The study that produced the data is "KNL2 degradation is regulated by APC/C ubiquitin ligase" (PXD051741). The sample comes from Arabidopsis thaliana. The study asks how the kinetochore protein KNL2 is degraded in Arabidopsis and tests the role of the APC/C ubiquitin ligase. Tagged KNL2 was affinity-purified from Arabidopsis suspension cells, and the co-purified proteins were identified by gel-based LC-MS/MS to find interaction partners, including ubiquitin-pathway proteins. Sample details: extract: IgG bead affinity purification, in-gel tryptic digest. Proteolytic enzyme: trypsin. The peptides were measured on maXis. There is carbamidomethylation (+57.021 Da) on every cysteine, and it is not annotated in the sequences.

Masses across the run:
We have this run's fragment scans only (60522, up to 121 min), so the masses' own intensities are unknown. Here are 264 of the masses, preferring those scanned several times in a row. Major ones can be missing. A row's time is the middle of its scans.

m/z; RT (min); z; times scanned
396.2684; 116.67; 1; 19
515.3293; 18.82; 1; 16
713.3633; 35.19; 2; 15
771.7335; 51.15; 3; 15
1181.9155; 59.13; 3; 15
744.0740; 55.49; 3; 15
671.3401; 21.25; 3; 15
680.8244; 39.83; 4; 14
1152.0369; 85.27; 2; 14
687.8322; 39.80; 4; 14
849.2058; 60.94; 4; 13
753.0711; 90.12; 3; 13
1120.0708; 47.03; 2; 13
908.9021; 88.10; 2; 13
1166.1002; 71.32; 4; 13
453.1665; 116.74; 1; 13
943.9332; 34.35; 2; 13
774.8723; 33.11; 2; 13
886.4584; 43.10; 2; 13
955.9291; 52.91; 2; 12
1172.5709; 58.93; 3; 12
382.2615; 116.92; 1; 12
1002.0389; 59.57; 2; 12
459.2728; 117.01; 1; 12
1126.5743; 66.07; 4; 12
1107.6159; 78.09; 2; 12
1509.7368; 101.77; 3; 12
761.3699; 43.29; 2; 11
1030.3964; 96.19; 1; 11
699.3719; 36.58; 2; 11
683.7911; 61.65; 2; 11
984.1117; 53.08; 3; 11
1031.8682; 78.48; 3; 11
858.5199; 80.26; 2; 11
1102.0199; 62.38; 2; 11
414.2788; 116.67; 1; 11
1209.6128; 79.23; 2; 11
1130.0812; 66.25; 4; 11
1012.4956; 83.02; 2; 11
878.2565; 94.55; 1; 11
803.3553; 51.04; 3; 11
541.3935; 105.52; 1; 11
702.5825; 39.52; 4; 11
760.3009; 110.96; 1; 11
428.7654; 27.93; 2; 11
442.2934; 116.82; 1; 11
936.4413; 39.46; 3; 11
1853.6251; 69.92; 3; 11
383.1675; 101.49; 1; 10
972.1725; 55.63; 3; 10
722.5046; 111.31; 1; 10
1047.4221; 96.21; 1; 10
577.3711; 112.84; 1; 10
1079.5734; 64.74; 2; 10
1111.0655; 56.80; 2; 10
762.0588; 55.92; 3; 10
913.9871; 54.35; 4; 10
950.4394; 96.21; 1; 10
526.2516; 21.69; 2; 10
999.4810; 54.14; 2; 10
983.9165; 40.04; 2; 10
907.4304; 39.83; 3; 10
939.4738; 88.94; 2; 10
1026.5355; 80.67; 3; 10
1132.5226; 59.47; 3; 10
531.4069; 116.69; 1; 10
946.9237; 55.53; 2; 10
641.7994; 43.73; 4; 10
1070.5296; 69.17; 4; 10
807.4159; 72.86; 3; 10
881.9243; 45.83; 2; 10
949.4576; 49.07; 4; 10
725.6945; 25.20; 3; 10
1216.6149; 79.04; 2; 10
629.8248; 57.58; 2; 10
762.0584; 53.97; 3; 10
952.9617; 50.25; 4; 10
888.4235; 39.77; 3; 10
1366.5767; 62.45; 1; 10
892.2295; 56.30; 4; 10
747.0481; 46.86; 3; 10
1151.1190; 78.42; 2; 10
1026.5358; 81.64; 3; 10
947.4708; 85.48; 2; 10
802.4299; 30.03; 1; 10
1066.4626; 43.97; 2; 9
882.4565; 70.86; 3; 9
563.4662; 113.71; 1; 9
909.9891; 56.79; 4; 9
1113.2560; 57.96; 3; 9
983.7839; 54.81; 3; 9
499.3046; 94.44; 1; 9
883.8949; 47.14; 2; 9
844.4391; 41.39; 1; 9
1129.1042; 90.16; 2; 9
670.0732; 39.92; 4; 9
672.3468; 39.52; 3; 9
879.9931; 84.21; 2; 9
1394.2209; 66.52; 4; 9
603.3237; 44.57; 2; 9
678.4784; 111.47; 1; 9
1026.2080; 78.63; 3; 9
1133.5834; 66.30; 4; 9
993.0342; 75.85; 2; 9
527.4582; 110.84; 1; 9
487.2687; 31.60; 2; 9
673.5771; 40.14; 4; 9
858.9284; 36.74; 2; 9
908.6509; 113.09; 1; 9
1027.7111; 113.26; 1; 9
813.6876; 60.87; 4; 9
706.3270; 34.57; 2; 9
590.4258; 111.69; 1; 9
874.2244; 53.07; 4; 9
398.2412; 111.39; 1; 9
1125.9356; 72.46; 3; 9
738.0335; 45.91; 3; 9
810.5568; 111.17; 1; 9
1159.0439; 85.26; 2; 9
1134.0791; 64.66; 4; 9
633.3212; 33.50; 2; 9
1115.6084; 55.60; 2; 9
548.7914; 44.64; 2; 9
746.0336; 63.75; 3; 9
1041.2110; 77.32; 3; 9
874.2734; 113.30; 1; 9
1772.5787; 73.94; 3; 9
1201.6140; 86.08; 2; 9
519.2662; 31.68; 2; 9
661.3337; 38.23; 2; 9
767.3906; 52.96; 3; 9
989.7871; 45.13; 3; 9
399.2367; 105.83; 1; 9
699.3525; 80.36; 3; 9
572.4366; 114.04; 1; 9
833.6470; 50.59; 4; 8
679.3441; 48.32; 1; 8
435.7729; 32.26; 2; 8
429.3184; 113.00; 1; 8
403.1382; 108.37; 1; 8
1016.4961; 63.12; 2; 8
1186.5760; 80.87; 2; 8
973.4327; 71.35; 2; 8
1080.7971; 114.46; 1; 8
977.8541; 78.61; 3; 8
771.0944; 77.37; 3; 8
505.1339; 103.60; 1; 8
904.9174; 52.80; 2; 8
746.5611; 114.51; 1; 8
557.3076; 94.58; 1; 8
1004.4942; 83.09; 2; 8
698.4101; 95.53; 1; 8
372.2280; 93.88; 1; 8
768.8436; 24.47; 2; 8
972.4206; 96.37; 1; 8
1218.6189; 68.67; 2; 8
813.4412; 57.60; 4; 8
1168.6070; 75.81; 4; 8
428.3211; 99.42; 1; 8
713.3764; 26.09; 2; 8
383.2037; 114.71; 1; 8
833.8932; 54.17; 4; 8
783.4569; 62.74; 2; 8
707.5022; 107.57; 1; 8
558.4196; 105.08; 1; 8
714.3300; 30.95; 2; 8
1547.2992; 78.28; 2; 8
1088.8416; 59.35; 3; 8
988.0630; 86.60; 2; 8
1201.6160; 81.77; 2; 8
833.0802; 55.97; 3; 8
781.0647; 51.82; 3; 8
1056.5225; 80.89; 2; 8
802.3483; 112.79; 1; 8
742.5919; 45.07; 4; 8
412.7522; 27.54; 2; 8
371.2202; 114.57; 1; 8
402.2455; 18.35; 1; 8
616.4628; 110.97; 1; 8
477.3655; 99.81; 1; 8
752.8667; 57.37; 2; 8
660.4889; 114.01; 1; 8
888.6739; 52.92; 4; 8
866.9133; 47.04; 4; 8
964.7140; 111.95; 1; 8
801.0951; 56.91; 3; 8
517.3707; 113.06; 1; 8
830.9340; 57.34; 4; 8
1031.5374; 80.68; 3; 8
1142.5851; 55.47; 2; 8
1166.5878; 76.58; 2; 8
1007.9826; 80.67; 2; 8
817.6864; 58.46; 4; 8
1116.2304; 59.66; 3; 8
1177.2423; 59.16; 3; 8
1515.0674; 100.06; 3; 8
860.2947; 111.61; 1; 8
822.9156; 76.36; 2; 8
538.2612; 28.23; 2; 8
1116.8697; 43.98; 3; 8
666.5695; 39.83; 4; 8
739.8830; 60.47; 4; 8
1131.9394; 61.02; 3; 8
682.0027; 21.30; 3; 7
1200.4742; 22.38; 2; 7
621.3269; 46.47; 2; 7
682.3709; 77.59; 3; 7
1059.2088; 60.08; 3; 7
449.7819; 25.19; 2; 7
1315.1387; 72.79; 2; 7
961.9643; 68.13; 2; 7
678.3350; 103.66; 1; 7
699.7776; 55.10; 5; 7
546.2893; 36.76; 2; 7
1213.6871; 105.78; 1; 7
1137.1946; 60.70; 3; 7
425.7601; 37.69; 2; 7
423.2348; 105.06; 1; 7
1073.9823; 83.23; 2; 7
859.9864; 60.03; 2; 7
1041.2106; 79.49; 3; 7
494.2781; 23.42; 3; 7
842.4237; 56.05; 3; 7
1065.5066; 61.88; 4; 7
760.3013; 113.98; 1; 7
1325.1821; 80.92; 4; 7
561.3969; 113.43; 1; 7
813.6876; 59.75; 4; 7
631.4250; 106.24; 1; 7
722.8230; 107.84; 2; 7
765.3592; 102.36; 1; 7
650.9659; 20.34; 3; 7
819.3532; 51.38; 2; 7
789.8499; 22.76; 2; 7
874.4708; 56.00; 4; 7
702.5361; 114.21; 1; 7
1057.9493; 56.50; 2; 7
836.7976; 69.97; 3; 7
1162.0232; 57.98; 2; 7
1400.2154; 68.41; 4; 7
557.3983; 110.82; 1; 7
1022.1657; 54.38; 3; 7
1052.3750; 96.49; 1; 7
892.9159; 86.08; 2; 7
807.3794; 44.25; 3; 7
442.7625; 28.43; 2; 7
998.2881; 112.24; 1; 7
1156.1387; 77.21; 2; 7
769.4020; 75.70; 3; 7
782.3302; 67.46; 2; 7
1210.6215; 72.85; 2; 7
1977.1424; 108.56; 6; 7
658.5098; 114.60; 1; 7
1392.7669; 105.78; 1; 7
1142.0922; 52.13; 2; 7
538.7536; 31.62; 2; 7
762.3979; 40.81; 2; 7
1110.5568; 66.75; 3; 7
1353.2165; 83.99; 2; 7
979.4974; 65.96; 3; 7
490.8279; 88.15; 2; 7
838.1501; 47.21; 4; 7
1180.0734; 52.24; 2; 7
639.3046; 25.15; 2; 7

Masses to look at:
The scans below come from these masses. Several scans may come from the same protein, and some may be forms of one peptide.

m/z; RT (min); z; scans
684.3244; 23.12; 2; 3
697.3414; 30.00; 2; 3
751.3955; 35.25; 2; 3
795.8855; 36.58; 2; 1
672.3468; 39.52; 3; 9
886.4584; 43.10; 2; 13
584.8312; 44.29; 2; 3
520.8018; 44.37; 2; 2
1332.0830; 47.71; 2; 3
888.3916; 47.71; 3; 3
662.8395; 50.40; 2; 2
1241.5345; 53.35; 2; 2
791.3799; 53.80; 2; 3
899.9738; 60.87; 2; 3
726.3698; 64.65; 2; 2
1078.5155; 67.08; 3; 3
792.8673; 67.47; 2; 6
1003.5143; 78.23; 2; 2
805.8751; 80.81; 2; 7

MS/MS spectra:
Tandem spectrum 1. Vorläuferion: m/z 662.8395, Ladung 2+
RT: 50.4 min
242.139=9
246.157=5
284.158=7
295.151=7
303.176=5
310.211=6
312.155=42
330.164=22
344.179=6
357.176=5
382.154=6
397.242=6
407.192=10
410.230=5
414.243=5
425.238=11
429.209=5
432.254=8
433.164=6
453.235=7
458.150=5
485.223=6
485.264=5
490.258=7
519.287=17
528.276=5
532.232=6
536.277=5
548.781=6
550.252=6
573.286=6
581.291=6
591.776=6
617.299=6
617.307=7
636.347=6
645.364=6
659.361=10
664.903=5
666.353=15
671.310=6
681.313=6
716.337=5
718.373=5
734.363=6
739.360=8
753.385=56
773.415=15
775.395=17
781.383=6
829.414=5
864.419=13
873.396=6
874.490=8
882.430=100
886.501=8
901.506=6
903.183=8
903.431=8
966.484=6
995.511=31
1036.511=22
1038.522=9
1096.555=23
Match: DITIESFSVSAR 99%
Peaks accounted for: 246.16 = y2 | 312.16 = b3-H2O | 330.16 = b3 | 344.18 = int(TIE) | 414.24 = y4-H2O | 425.24 = b4-H2O | 432.25 = y4 | 519.29 = y5 | 548.78 = y10 2+ | 666.35 = y6 | 753.39 = y7 | 864.42 = y8-H2O | 882.43 = y8 | 995.51 = y9 | 1096.56 = y10

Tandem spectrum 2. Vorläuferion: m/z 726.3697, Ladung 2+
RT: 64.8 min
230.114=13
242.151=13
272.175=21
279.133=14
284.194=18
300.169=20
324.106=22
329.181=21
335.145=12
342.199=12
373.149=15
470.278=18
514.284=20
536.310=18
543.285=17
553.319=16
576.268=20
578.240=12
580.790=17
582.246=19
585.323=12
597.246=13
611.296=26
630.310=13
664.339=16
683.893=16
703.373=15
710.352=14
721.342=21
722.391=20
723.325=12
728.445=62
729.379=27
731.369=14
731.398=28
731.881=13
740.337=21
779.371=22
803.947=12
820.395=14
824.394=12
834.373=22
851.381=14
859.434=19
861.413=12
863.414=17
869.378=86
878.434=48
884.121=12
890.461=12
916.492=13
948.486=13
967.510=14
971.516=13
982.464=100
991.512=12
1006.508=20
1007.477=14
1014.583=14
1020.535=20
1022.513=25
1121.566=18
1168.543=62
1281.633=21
Match: AVLWLEEYLCR 99%
Peaks accounted for: 284.19 = b3 | 335.15 = y2 | 470.28 = b4 | 576.27 = y8-NH3 2+ | 611.30 = y4 | 740.34 = y5 | 851.38 = y6-H2O | 869.38 = y6 | 982.46 = y7 | 1168.54 = y8 | 1281.63 = y9

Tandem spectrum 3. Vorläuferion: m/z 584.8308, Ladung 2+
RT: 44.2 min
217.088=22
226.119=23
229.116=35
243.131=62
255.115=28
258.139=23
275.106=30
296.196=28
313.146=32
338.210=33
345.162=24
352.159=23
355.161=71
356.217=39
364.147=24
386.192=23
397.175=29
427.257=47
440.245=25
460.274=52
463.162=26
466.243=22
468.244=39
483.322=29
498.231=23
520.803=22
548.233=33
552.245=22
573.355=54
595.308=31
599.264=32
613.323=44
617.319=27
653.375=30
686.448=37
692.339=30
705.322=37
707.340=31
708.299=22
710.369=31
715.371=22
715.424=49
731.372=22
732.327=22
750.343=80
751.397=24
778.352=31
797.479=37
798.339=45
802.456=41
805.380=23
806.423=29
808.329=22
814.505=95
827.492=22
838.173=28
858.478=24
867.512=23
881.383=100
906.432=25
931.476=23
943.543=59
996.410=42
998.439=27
Match: GAPEQILELAK 99%
Peaks accounted for: 226.12 = b3 | 338.21 = int(ILE-H2O) | 355.16 = b4 | 356.22 = int(ILE) | 427.26 = int(LELA) | 460.27 = y4 | 468.24 = int(PEQI) | 520.80 = y9 2+ | 573.36 = y5 | 686.45 = y6 | 710.37 = int(PEQILE) | 797.48 = y7-NH3 | 814.51 = y7 | 943.54 = y8

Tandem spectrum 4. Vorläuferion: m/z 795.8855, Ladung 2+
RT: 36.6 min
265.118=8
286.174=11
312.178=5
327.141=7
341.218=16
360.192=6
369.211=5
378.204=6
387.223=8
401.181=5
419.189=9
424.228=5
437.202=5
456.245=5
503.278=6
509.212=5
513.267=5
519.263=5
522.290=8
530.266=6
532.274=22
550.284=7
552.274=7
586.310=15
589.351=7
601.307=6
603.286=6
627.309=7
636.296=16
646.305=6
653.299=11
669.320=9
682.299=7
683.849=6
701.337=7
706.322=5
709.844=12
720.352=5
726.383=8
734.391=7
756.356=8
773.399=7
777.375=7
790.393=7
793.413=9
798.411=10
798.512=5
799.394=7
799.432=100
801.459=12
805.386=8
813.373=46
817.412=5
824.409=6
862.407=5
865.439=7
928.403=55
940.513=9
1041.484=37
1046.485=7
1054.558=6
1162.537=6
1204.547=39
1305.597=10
Match: TALTYIDGSGNWHR 99%
Peaks accounted for: 265.12 = int(TY) | 286.17 = b3 | 312.18 = y2 | 360.19 = int(LTY-H2O) | 369.21 = b4-H2O | 378.20 = int(LTY) | 387.22 = b4 | 522.29 = a5 | 532.27 = b5-H2O | 550.28 = b5 | 653.30 = y11 2+ | 669.32 = y5 | 701.34 = y12-NH3 2+ | 709.84 = y12 2+ | 756.36 = y6 | 813.37 = y7 | 817.41 = b8-H2O | 928.40 = y8 | 1041.48 = y9 | 1204.55 = y10 | 1305.60 = y11

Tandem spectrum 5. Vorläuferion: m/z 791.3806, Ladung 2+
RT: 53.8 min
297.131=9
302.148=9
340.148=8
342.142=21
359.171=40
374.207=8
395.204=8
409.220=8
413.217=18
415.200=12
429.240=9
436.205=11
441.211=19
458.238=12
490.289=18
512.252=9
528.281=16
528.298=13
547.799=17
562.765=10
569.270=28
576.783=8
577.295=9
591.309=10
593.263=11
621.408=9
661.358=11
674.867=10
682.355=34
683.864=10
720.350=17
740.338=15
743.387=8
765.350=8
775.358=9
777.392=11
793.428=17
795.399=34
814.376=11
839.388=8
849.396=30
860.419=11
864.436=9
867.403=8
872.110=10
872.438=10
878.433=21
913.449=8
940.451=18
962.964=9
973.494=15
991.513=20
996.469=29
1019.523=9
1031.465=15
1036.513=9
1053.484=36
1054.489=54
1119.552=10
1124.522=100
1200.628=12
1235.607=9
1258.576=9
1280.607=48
Match: (+26)-QFGVAGFEESVETR 85%
Peaks accounted for: 302.15 = b2 | 342.14 = b3-NH3 | 359.17 = b3 | 441.21 = b4-NH3 | 458.24 = b4 | 512.25 = b5-NH3 | 562.77 = y10 2+ | 569.27 = b6-NH3 | 591.31 = y5 | 720.35 = y6 | 849.40 = y7 | 996.47 = y8 | 1053.48 = y9 | 1124.52 = y10 | 1280.61 = y12

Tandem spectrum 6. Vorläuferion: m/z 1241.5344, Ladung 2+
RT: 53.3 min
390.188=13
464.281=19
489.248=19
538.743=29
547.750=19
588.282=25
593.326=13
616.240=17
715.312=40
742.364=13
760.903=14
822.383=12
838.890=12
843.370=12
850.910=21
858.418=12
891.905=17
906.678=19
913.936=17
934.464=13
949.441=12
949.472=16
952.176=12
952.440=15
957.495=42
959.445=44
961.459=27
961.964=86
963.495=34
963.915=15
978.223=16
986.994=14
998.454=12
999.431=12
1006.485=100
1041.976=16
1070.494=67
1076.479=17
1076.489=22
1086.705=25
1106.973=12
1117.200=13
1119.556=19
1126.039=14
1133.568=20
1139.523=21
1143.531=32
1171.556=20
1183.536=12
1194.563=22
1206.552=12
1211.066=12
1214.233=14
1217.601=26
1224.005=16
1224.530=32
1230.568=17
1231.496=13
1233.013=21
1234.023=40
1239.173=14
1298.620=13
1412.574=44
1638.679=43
Match: (ac)-LDESEVQNLCNDGDNGSEGFIK 35%
Peaks accounted for: 464.28 = y4 | 593.33 = y5 | 616.24 = b5 | 715.31 = b6 | 843.37 = b7 | 1070.49 = b9 | 1233.01 = precursor-NH3 2+ | 1412.57 = y13

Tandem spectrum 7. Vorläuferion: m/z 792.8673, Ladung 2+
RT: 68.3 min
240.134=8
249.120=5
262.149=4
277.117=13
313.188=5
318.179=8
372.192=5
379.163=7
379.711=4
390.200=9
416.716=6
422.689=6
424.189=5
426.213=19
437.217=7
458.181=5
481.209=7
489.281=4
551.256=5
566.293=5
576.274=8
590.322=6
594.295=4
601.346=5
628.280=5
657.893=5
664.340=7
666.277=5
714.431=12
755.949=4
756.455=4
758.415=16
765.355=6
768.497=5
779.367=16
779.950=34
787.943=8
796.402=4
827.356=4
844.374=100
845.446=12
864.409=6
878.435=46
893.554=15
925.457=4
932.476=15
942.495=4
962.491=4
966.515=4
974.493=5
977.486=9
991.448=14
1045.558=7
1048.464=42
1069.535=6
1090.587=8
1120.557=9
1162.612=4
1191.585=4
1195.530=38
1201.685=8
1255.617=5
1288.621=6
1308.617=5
Match: EFIFGFPPCWER 90%
Peaks accounted for: 249.12 = a2 | 277.12 = b2 | 318.18 = int(IFG) | 372.19 = b3-H2O | 390.20 = b3 | 422.69 = y6 2+ | 566.29 = a5 | 576.27 = b5-H2O | 594.30 = b5 | 844.37 = y6 | 991.45 = y7 | 1048.46 = y8 | 1195.53 = y9 | 1308.62 = y10

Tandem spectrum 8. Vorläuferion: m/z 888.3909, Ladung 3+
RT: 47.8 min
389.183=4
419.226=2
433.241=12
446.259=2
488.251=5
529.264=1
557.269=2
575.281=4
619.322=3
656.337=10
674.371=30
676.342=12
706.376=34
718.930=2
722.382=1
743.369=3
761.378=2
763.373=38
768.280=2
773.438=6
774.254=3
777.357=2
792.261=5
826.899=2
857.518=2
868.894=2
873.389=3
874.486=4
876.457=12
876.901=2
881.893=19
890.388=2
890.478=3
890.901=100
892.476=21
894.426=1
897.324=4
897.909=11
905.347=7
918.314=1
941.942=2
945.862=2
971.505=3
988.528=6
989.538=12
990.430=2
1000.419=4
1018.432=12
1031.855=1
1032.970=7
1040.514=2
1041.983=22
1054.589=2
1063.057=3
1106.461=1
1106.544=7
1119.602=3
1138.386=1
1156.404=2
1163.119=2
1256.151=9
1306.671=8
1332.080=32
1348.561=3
Match: VCNSCFEGDSFGTDVNTVPSTIEK 90%
Peaks accounted for: 674.37 = y6 | 768.28 = b6 | 773.44 = y7 | 874.49 = y8 | 897.32 = b7 | 971.51 = y9-NH3 | 988.53 = y9 | 1138.39 = b10-H2O | 1156.40 = b10 | 1332.08 = precursor 2+

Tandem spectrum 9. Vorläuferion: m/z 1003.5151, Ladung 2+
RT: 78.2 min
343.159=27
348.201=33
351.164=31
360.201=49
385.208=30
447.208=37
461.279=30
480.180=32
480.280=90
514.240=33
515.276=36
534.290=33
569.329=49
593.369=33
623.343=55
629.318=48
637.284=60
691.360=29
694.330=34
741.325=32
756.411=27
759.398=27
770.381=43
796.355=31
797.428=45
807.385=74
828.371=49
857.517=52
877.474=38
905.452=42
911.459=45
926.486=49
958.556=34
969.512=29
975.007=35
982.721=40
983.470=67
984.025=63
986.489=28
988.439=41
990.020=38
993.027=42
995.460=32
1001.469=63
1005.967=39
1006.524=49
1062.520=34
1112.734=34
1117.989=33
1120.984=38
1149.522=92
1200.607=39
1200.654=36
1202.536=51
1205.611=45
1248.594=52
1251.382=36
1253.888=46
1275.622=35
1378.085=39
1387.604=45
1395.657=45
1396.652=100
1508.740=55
Match: VSPTIIFVDEVDSMLGQR 99%
Peaks accounted for: 360.20 = y3 | 385.21 = b4 | 480.28 = b5-H2O | 593.37 = b6-H2O | 691.36 = y6 | 857.52 = b8 | 905.45 = y8 | 1149.52 = y10 | 1200.65 = b11 | 1248.59 = y11 | 1395.66 = y12 | 1508.74 = y13

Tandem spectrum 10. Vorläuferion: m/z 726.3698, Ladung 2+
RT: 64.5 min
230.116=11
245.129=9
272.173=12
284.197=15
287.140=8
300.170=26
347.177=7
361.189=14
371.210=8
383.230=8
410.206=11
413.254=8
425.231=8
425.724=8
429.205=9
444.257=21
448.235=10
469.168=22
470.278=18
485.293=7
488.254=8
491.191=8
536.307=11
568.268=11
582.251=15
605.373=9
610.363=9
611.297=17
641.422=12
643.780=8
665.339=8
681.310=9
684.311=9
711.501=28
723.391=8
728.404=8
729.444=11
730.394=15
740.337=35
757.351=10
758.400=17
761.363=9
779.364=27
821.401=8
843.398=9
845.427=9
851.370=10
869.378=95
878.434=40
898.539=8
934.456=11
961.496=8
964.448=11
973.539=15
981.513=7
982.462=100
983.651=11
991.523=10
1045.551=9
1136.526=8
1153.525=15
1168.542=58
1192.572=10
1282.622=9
Same precursor as scan 2 and at about the same time. Recurring here: scan 2's b3, b4, y4, y5, y6, y7 and y8.
Match: AVLWLEEYLCR 99%
Peaks accounted for: 284.20 = b3 | 413.25 = int(LWL) | 448.24 = y3 | 470.28 = b4 | 611.30 = y4 | 740.34 = y5 | 851.37 = y6-H2O | 869.38 = y6 | 964.45 = y7-H2O | 982.46 = y7 | 1168.54 = y8

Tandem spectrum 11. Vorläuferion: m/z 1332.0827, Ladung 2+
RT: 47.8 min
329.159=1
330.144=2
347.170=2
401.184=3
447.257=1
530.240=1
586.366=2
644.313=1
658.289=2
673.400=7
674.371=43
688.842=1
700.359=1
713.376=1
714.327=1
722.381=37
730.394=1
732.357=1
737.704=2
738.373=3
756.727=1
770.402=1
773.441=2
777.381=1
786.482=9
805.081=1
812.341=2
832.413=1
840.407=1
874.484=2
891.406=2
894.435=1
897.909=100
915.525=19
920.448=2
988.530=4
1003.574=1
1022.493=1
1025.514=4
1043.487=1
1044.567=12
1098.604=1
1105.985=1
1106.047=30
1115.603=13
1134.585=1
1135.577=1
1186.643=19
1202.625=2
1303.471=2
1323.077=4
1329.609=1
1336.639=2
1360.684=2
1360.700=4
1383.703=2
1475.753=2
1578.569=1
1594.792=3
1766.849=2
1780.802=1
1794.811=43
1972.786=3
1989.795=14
Same neutral mass as scan 8, at another charge and at about the same time. Recurring here: that scan's y6, y7, y8 and y9.
Match: VCNSCFEGDSFGTDVNTVPSTIEK 90%
Peaks accounted for: 674.37 = y6 | 773.44 = y7 | 874.48 = y8 | 988.53 = y9 | 1202.63 = y11 | 1303.47 = b11 | 1323.08 = precursor-H2O 2+ | 1360.70 = y13 | 1594.79 = y15 | 1766.85 = y17 | 1989.80 = b18

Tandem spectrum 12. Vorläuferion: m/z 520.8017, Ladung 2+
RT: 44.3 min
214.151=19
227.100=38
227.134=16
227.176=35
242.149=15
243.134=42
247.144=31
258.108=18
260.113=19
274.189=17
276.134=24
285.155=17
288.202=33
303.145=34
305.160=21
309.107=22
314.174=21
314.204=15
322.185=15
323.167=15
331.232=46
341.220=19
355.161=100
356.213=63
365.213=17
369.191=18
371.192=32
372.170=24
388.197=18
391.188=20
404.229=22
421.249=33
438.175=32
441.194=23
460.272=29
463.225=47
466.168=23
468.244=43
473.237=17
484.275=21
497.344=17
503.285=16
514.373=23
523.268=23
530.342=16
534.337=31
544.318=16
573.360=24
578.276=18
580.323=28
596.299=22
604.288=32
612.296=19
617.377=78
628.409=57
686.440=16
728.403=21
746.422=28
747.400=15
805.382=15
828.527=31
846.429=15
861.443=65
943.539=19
Against scan 3, this peptide measures about 128.06 Da lighter. Shared peaks include scan 3's y4, y5, y6 and y8. Shifted by that mass: that scan's b4 to 227.10 (b2 here).
Match: PEQILELAK 99%
Peaks accounted for: 227.10 = b2 | 314.20 = y3-NH3 | 331.23 = y3 | 355.16 = b3 | 460.27 = y4 | 468.24 = b4 | 573.36 = y5 | 686.44 = y6 | 943.54 = y8

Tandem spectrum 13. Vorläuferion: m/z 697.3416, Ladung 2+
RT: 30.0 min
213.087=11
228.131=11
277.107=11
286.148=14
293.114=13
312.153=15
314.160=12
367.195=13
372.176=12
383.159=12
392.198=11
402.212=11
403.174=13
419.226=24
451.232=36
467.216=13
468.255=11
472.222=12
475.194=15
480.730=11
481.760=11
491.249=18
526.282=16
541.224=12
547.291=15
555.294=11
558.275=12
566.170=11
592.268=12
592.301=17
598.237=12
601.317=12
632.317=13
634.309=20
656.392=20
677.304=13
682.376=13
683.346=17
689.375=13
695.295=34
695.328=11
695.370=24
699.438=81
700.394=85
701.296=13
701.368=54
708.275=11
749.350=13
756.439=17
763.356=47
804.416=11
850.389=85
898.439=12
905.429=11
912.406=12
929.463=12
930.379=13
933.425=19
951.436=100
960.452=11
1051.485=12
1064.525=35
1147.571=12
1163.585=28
Match: ETVLTSSEDGSLR 99%
Peaks accounted for: 213.09 = b2-H2O | 312.15 = b3-H2O | 467.22 = y9-H2O 2+ | 526.28 = b5-H2O | 547.29 = y5 | 763.36 = y7 | 850.39 = y8 | 933.43 = y9-H2O | 951.44 = y9 | 1064.53 = y10 | 1163.59 = y11

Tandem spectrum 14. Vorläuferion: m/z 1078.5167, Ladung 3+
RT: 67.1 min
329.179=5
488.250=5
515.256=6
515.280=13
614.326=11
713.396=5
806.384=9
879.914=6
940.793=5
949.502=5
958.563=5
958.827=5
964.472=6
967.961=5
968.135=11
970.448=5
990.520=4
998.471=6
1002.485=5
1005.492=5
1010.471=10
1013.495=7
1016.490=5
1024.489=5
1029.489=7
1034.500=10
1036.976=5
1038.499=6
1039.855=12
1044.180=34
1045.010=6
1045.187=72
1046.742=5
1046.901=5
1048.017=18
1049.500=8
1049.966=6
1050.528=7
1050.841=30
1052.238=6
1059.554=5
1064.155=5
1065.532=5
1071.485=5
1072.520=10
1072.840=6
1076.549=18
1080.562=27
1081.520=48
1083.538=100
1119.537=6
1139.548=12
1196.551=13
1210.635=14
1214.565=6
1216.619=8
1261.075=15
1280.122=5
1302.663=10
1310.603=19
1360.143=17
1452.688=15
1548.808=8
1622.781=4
Match: SQIWVVEDGTVNFFPGTFEEYKEDLQR 90%
Peaks accounted for: 329.18 = b3 | 515.26 = b4 | 614.33 = b5 | 713.40 = b6 | 806.38 = y13 2+ | 879.91 = y14 2+ | 1010.47 = y16 2+ | 1049.50 = y26 3+ | 1072.52 = precursor-H2O 3+ | 1072.84 = precursor-NH3 3+ | 1196.55 = y20 2+ | 1261.08 = y21 2+ | 1310.60 = y22 2+ | 1360.14 = y23 2+ | 1622.78 = b14

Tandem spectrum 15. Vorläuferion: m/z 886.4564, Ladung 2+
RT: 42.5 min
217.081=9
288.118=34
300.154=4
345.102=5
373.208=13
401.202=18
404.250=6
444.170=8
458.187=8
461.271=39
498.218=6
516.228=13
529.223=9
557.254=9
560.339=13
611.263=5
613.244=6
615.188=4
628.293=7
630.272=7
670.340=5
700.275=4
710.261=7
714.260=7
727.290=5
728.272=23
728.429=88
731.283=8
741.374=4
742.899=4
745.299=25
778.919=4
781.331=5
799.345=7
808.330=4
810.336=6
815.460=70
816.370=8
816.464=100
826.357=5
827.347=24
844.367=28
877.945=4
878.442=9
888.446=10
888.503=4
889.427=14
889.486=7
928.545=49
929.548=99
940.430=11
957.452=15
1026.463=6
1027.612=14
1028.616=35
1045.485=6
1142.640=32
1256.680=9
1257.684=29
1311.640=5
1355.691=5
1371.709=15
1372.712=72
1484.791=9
Match: SEAIDNDVISPAVGSGIK 99%
Peaks accounted for: 217.08 = b2 | 288.12 = b3 | 300.15 = int(AID) | 345.10 = int(DND) | 373.21 = a4 | 401.20 = b4 | 404.25 = y4 | 444.17 = int(DNDV) | 458.19 = int(IDND) | 461.27 = y5 | 498.22 = b5-H2O | 516.23 = b5 | 560.34 = y6 | 613.24 = b6-NH3 | 630.27 = b6 | 727.29 = b7-H2O | 728.27 = b7-NH3 | 728.43 = y8 | 742.90 = y15 2+ | 745.30 = b7 | 815.46 = y9 | 816.37 = a8 | 826.36 = b8-H2O | 827.35 = b8-NH3 | 844.37 = b8 | 877.95 = precursor-NH3 2+ | 878.44 = precursor-NH3 2+ 13C | 928.55 = y10 | 940.43 = b9-NH3 | 957.45 = b9 | 1026.46 = b10-H2O | 1027.61 = y11 | 1142.64 = y12 | 1256.68 = y13 | 1311.64 = b13 | 1371.71 = y14 | 1484.79 = y15

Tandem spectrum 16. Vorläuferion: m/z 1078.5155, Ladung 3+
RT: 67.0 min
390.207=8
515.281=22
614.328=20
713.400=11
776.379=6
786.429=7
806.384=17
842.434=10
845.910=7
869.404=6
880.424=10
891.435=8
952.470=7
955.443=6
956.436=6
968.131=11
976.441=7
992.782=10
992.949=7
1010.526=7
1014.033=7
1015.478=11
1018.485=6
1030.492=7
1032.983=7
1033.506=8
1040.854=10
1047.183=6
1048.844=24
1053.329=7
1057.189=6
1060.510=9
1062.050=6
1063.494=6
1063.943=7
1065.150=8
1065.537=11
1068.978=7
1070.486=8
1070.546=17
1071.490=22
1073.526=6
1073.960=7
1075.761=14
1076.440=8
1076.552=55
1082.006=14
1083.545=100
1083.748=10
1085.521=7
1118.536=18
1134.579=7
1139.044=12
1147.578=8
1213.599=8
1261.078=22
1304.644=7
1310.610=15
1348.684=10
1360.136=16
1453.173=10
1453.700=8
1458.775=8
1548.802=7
Same precursor as scan 14 and at about the same time. Shared peaks include scan 14's b5, b6, y13 2+, y21 2+, y22 2+ and y23 2+.
Match: SQIWVVEDGTVNFFPGTFEEYKEDLQR 90%
Peaks accounted for: 614.33 = b5 | 713.40 = b6 | 806.38 = y13 2+ | 842.43 = b7 | 1063.49 = y8-NH3 | 1139.04 = y19 2+ | 1261.08 = y21 2+ | 1310.61 = y22 2+ | 1360.14 = y23 2+ | 1453.17 = y24 2+

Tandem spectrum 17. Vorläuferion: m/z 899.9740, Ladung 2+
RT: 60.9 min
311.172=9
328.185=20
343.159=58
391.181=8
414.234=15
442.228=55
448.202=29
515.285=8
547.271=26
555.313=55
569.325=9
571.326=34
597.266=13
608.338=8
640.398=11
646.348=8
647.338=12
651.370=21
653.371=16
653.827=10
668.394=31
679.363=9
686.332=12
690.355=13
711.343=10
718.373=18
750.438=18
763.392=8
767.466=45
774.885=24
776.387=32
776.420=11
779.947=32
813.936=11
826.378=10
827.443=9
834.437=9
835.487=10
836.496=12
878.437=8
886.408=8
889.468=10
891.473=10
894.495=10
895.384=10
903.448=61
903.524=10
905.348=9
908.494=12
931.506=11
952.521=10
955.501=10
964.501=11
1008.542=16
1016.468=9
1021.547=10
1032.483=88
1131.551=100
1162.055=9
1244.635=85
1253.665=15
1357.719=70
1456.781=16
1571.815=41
Match: NIDVLLVEQEVVGDEK 99%
Peaks accounted for: 328.19 = int(IDV) | 343.16 = b3 | 391.18 = y3 | 414.23 = a4 | 442.23 = b4 | 448.20 = y4 | 547.27 = y5 | 555.31 = b5 | 640.40 = a6 | 651.37 = b6-NH3 | 668.39 = b6 | 679.36 = y12 2+ | 750.44 = b7-NH3 | 767.47 = b7 | 834.44 = y15-NH3 2+ | 886.41 = y8-NH3 | 903.45 = y8 | 1032.48 = y9 | 1131.55 = y10 | 1244.64 = y11 | 1357.72 = y12 | 1456.78 = y13 | 1571.82 = y14

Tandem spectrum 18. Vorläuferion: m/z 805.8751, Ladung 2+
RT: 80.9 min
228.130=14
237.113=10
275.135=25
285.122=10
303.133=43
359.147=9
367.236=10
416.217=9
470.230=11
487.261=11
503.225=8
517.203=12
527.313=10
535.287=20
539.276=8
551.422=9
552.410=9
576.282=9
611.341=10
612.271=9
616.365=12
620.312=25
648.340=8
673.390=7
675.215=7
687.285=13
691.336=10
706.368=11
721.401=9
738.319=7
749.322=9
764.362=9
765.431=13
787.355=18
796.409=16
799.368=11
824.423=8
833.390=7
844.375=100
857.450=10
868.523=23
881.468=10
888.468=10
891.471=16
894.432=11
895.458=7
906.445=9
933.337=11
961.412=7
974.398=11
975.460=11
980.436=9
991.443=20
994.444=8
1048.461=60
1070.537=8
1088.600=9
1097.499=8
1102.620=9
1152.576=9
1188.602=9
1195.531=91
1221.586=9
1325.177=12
Match: (+26)-EFIFGFPPCWER 40%
Peaks accounted for: 275.14 = a2 | 285.12 = b2-H2O | 303.13 = b2 | 416.22 = b3 | 620.31 = b5 | 844.38 = y6 | 991.44 = y7 | 1048.46 = y8 | 1195.53 = y9

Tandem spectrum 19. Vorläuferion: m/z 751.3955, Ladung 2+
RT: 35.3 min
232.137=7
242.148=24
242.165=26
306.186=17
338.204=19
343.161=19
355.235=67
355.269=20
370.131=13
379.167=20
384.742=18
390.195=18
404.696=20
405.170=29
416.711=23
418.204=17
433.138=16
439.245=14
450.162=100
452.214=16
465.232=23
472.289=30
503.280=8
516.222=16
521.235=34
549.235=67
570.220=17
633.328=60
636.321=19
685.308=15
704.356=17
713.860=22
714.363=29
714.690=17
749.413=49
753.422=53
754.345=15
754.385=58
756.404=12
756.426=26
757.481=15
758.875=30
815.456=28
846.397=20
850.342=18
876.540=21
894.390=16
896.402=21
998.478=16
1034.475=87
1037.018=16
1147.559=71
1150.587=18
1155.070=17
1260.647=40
Match: LQILGSDAAEAQASK 90%
Peaks accounted for: 242.15 = b2 | 338.20 = b3-NH3 | 343.16 = int(AAEA) | 355.24 = b3 | 633.33 = y6 | 704.36 = y7 | 1034.48 = y11 | 1147.56 = y12 | 1260.65 = y13

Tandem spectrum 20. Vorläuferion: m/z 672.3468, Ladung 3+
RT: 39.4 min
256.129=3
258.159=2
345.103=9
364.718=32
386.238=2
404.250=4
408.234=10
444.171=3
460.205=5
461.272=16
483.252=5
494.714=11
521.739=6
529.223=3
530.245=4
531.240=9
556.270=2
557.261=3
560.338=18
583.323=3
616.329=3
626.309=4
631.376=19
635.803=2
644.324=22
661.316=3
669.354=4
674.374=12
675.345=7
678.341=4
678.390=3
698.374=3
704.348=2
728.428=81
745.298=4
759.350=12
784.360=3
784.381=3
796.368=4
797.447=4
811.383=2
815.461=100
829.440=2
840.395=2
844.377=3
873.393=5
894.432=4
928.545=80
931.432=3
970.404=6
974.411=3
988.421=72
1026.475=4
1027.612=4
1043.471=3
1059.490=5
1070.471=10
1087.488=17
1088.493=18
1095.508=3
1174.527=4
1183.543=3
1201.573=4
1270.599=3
Against scan 15, this peptide measures about 243.12 Da heavier. The peaks in common include scan 15's y4, y5, y6, y8, y9, y10 and y11. Moved by the same mass: that scan's b2 to 460.21 (b4 here), b3 to 531.24 (b5 here), b4 to 644.32 (b6 here), b5 to 759.35 (b7 here), b6 to 873.39 (b8 here).
Match: DKSEAIDNDVISPAVGSGIK 99%
Peaks accounted for: 256.13 = int(SPA) | 345.10 = int(DND) | 364.72 = y8 2+ | 386.24 = y4-H2O | 404.25 = y4 | 408.23 = y9 2+ | 444.17 = int(DNDV) | 460.21 = b4 | 461.27 = y5 | 494.71 = b9 2+ | 531.24 = b5 | 560.34 = y6 | 616.33 = a6 | 626.31 = b6-H2O | 631.38 = y7 | 644.32 = b6 | 728.43 = y8 | 759.35 = b7 | 797.45 = y9-H2O | 815.46 = y9 | 873.39 = b8 | 928.55 = y10 | 970.40 = b9-H2O | 988.42 = b9 | 1027.61 = y11 | 1059.49 = a10 | 1070.47 = b10-NH3 | 1087.49 = b10 | 1088.49 = b10 13C | 1183.54 = b11-NH3

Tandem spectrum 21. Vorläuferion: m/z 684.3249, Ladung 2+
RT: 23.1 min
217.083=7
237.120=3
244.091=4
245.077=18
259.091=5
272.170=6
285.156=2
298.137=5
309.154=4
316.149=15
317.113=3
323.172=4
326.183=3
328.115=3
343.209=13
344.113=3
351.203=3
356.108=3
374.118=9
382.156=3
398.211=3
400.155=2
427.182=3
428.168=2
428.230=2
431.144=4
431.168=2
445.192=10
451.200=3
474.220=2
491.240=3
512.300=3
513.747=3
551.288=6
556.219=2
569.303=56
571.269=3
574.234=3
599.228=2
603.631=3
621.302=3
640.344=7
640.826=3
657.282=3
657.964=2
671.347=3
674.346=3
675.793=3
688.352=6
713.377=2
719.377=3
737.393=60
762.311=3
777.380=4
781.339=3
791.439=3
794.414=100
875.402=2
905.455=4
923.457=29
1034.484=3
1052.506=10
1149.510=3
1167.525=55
Match: TVDEEGPAPEAPR 99%
Peaks accounted for: 217.08 = int(DE-CO) | 245.08 = int(DE) | 259.09 = int(EE) | 272.17 = y2 | 298.14 = b3-H2O | 316.15 = b3 | 323.17 = int(GPAP) | 326.18 = y3-NH3 | 343.21 = y3 | 356.11 = int(DEE-H2O) | 374.12 = int(DEE) | 427.18 = b4-H2O | 445.19 = b4 | 551.29 = y5-H2O | 556.22 = b5-H2O | 569.30 = y5 | 574.23 = b5 | 640.34 = y6 | 719.38 = y7-H2O | 737.39 = y7 | 777.38 = y8-NH3 | 781.34 = b8-H2O | 794.41 = y8 | 923.46 = y9 | 1034.48 = y10-H2O | 1052.51 = y10 | 1149.51 = y11-H2O | 1167.53 = y11

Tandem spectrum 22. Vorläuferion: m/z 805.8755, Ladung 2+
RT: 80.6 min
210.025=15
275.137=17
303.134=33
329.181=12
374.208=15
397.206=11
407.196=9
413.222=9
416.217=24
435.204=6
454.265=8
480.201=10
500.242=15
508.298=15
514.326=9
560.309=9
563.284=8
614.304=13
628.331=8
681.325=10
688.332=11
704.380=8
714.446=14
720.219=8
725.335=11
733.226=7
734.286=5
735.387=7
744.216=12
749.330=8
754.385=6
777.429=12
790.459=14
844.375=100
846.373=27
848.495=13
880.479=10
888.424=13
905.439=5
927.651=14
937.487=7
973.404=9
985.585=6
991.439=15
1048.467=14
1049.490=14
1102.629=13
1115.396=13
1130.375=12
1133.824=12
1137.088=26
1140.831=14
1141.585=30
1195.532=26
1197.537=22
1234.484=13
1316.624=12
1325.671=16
Match: (+26)-EFIFGFPPCWER 40%
Peaks accounted for: 275.14 = a2 | 303.13 = b2 | 416.22 = b3 | 563.28 = b4 | 844.38 = y6 | 991.44 = y7 | 1048.47 = y8 | 1195.53 = y9

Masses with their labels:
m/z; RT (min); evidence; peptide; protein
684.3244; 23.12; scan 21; TVDEEGPAPEAPR; ABCF4
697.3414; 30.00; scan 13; ETVLTSSEDGSLR; Uncharacterized protein (A0A178W283)
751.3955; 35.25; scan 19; LQILGSDAAEAQASK; ABCF4
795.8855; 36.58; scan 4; TALTYIDGSGNWHR; AHA2
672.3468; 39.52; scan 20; DKSEAIDNDVISPAVGSGIK; KNL2
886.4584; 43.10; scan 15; SEAIDNDVISPAVGSGIK; KNL2
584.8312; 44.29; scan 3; GAPEQILELAK; AHA2
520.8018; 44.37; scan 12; PEQILELAK; AHA2
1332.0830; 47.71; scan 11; VCNSCFEGDSFGTDVNTVPSTIEK; KNL2
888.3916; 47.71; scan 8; VCNSCFEGDSFGTDVNTVPSTIEK; KNL2
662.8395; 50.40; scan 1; DITIESFSVSAR; ABCF4
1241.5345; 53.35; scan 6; (ac)-LDESEVQNLCNDGDNGSEGFIK (only a guess); KNL2, if the peptide is right
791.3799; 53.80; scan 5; (+26)-QFGVAGFEESVETR; KNL2
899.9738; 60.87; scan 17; NIDVLLVEQEVVGDEK; ABCF4
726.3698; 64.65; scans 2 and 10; AVLWLEEYLCR; ABCF4
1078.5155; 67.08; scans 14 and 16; SQIWVVEDGTVNFFPGTFEEYKEDLQR; ABCF4
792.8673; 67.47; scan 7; EFIFGFPPCWER; KNL2
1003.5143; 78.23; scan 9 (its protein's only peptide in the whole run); VSPTIIFVDEVDSMLGQR; a variant or close relative of AAA+ ATPase domain-containing protein (A0A178UYB6) (rests on one peptide)
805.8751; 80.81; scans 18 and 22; (+26)-EFIFGFPPCWER (only a guess); KNL2, if the peptide is right

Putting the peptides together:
- Scans 1, 2, 10, 14, 16, 17, 19 and 21: 6 peptides of ABC transporter F family member 4 (ABCF4, Q9M1H3). These scans cover residues 162-173, 218-233, 287-301, 354-364, 462-474 and 689-715 of its 723 residues.
- Scans 3, 4 and 12: 3 peptides of ATPase 2, plasma membrane-type (AHA2, P19456). These scans cover residues 407-420 and 424-434 of its 948 residues.
- Scans 5, 7, 8, 11, 15 and 20: 5 peptides of Kinetochore-associated protein KNL-2 homolog (KNL2, F4KCE9). These scans cover residues 37-50, 100-135 and 273-292 of its 598 residues. Scans 6, 18 and 22 may belong here too.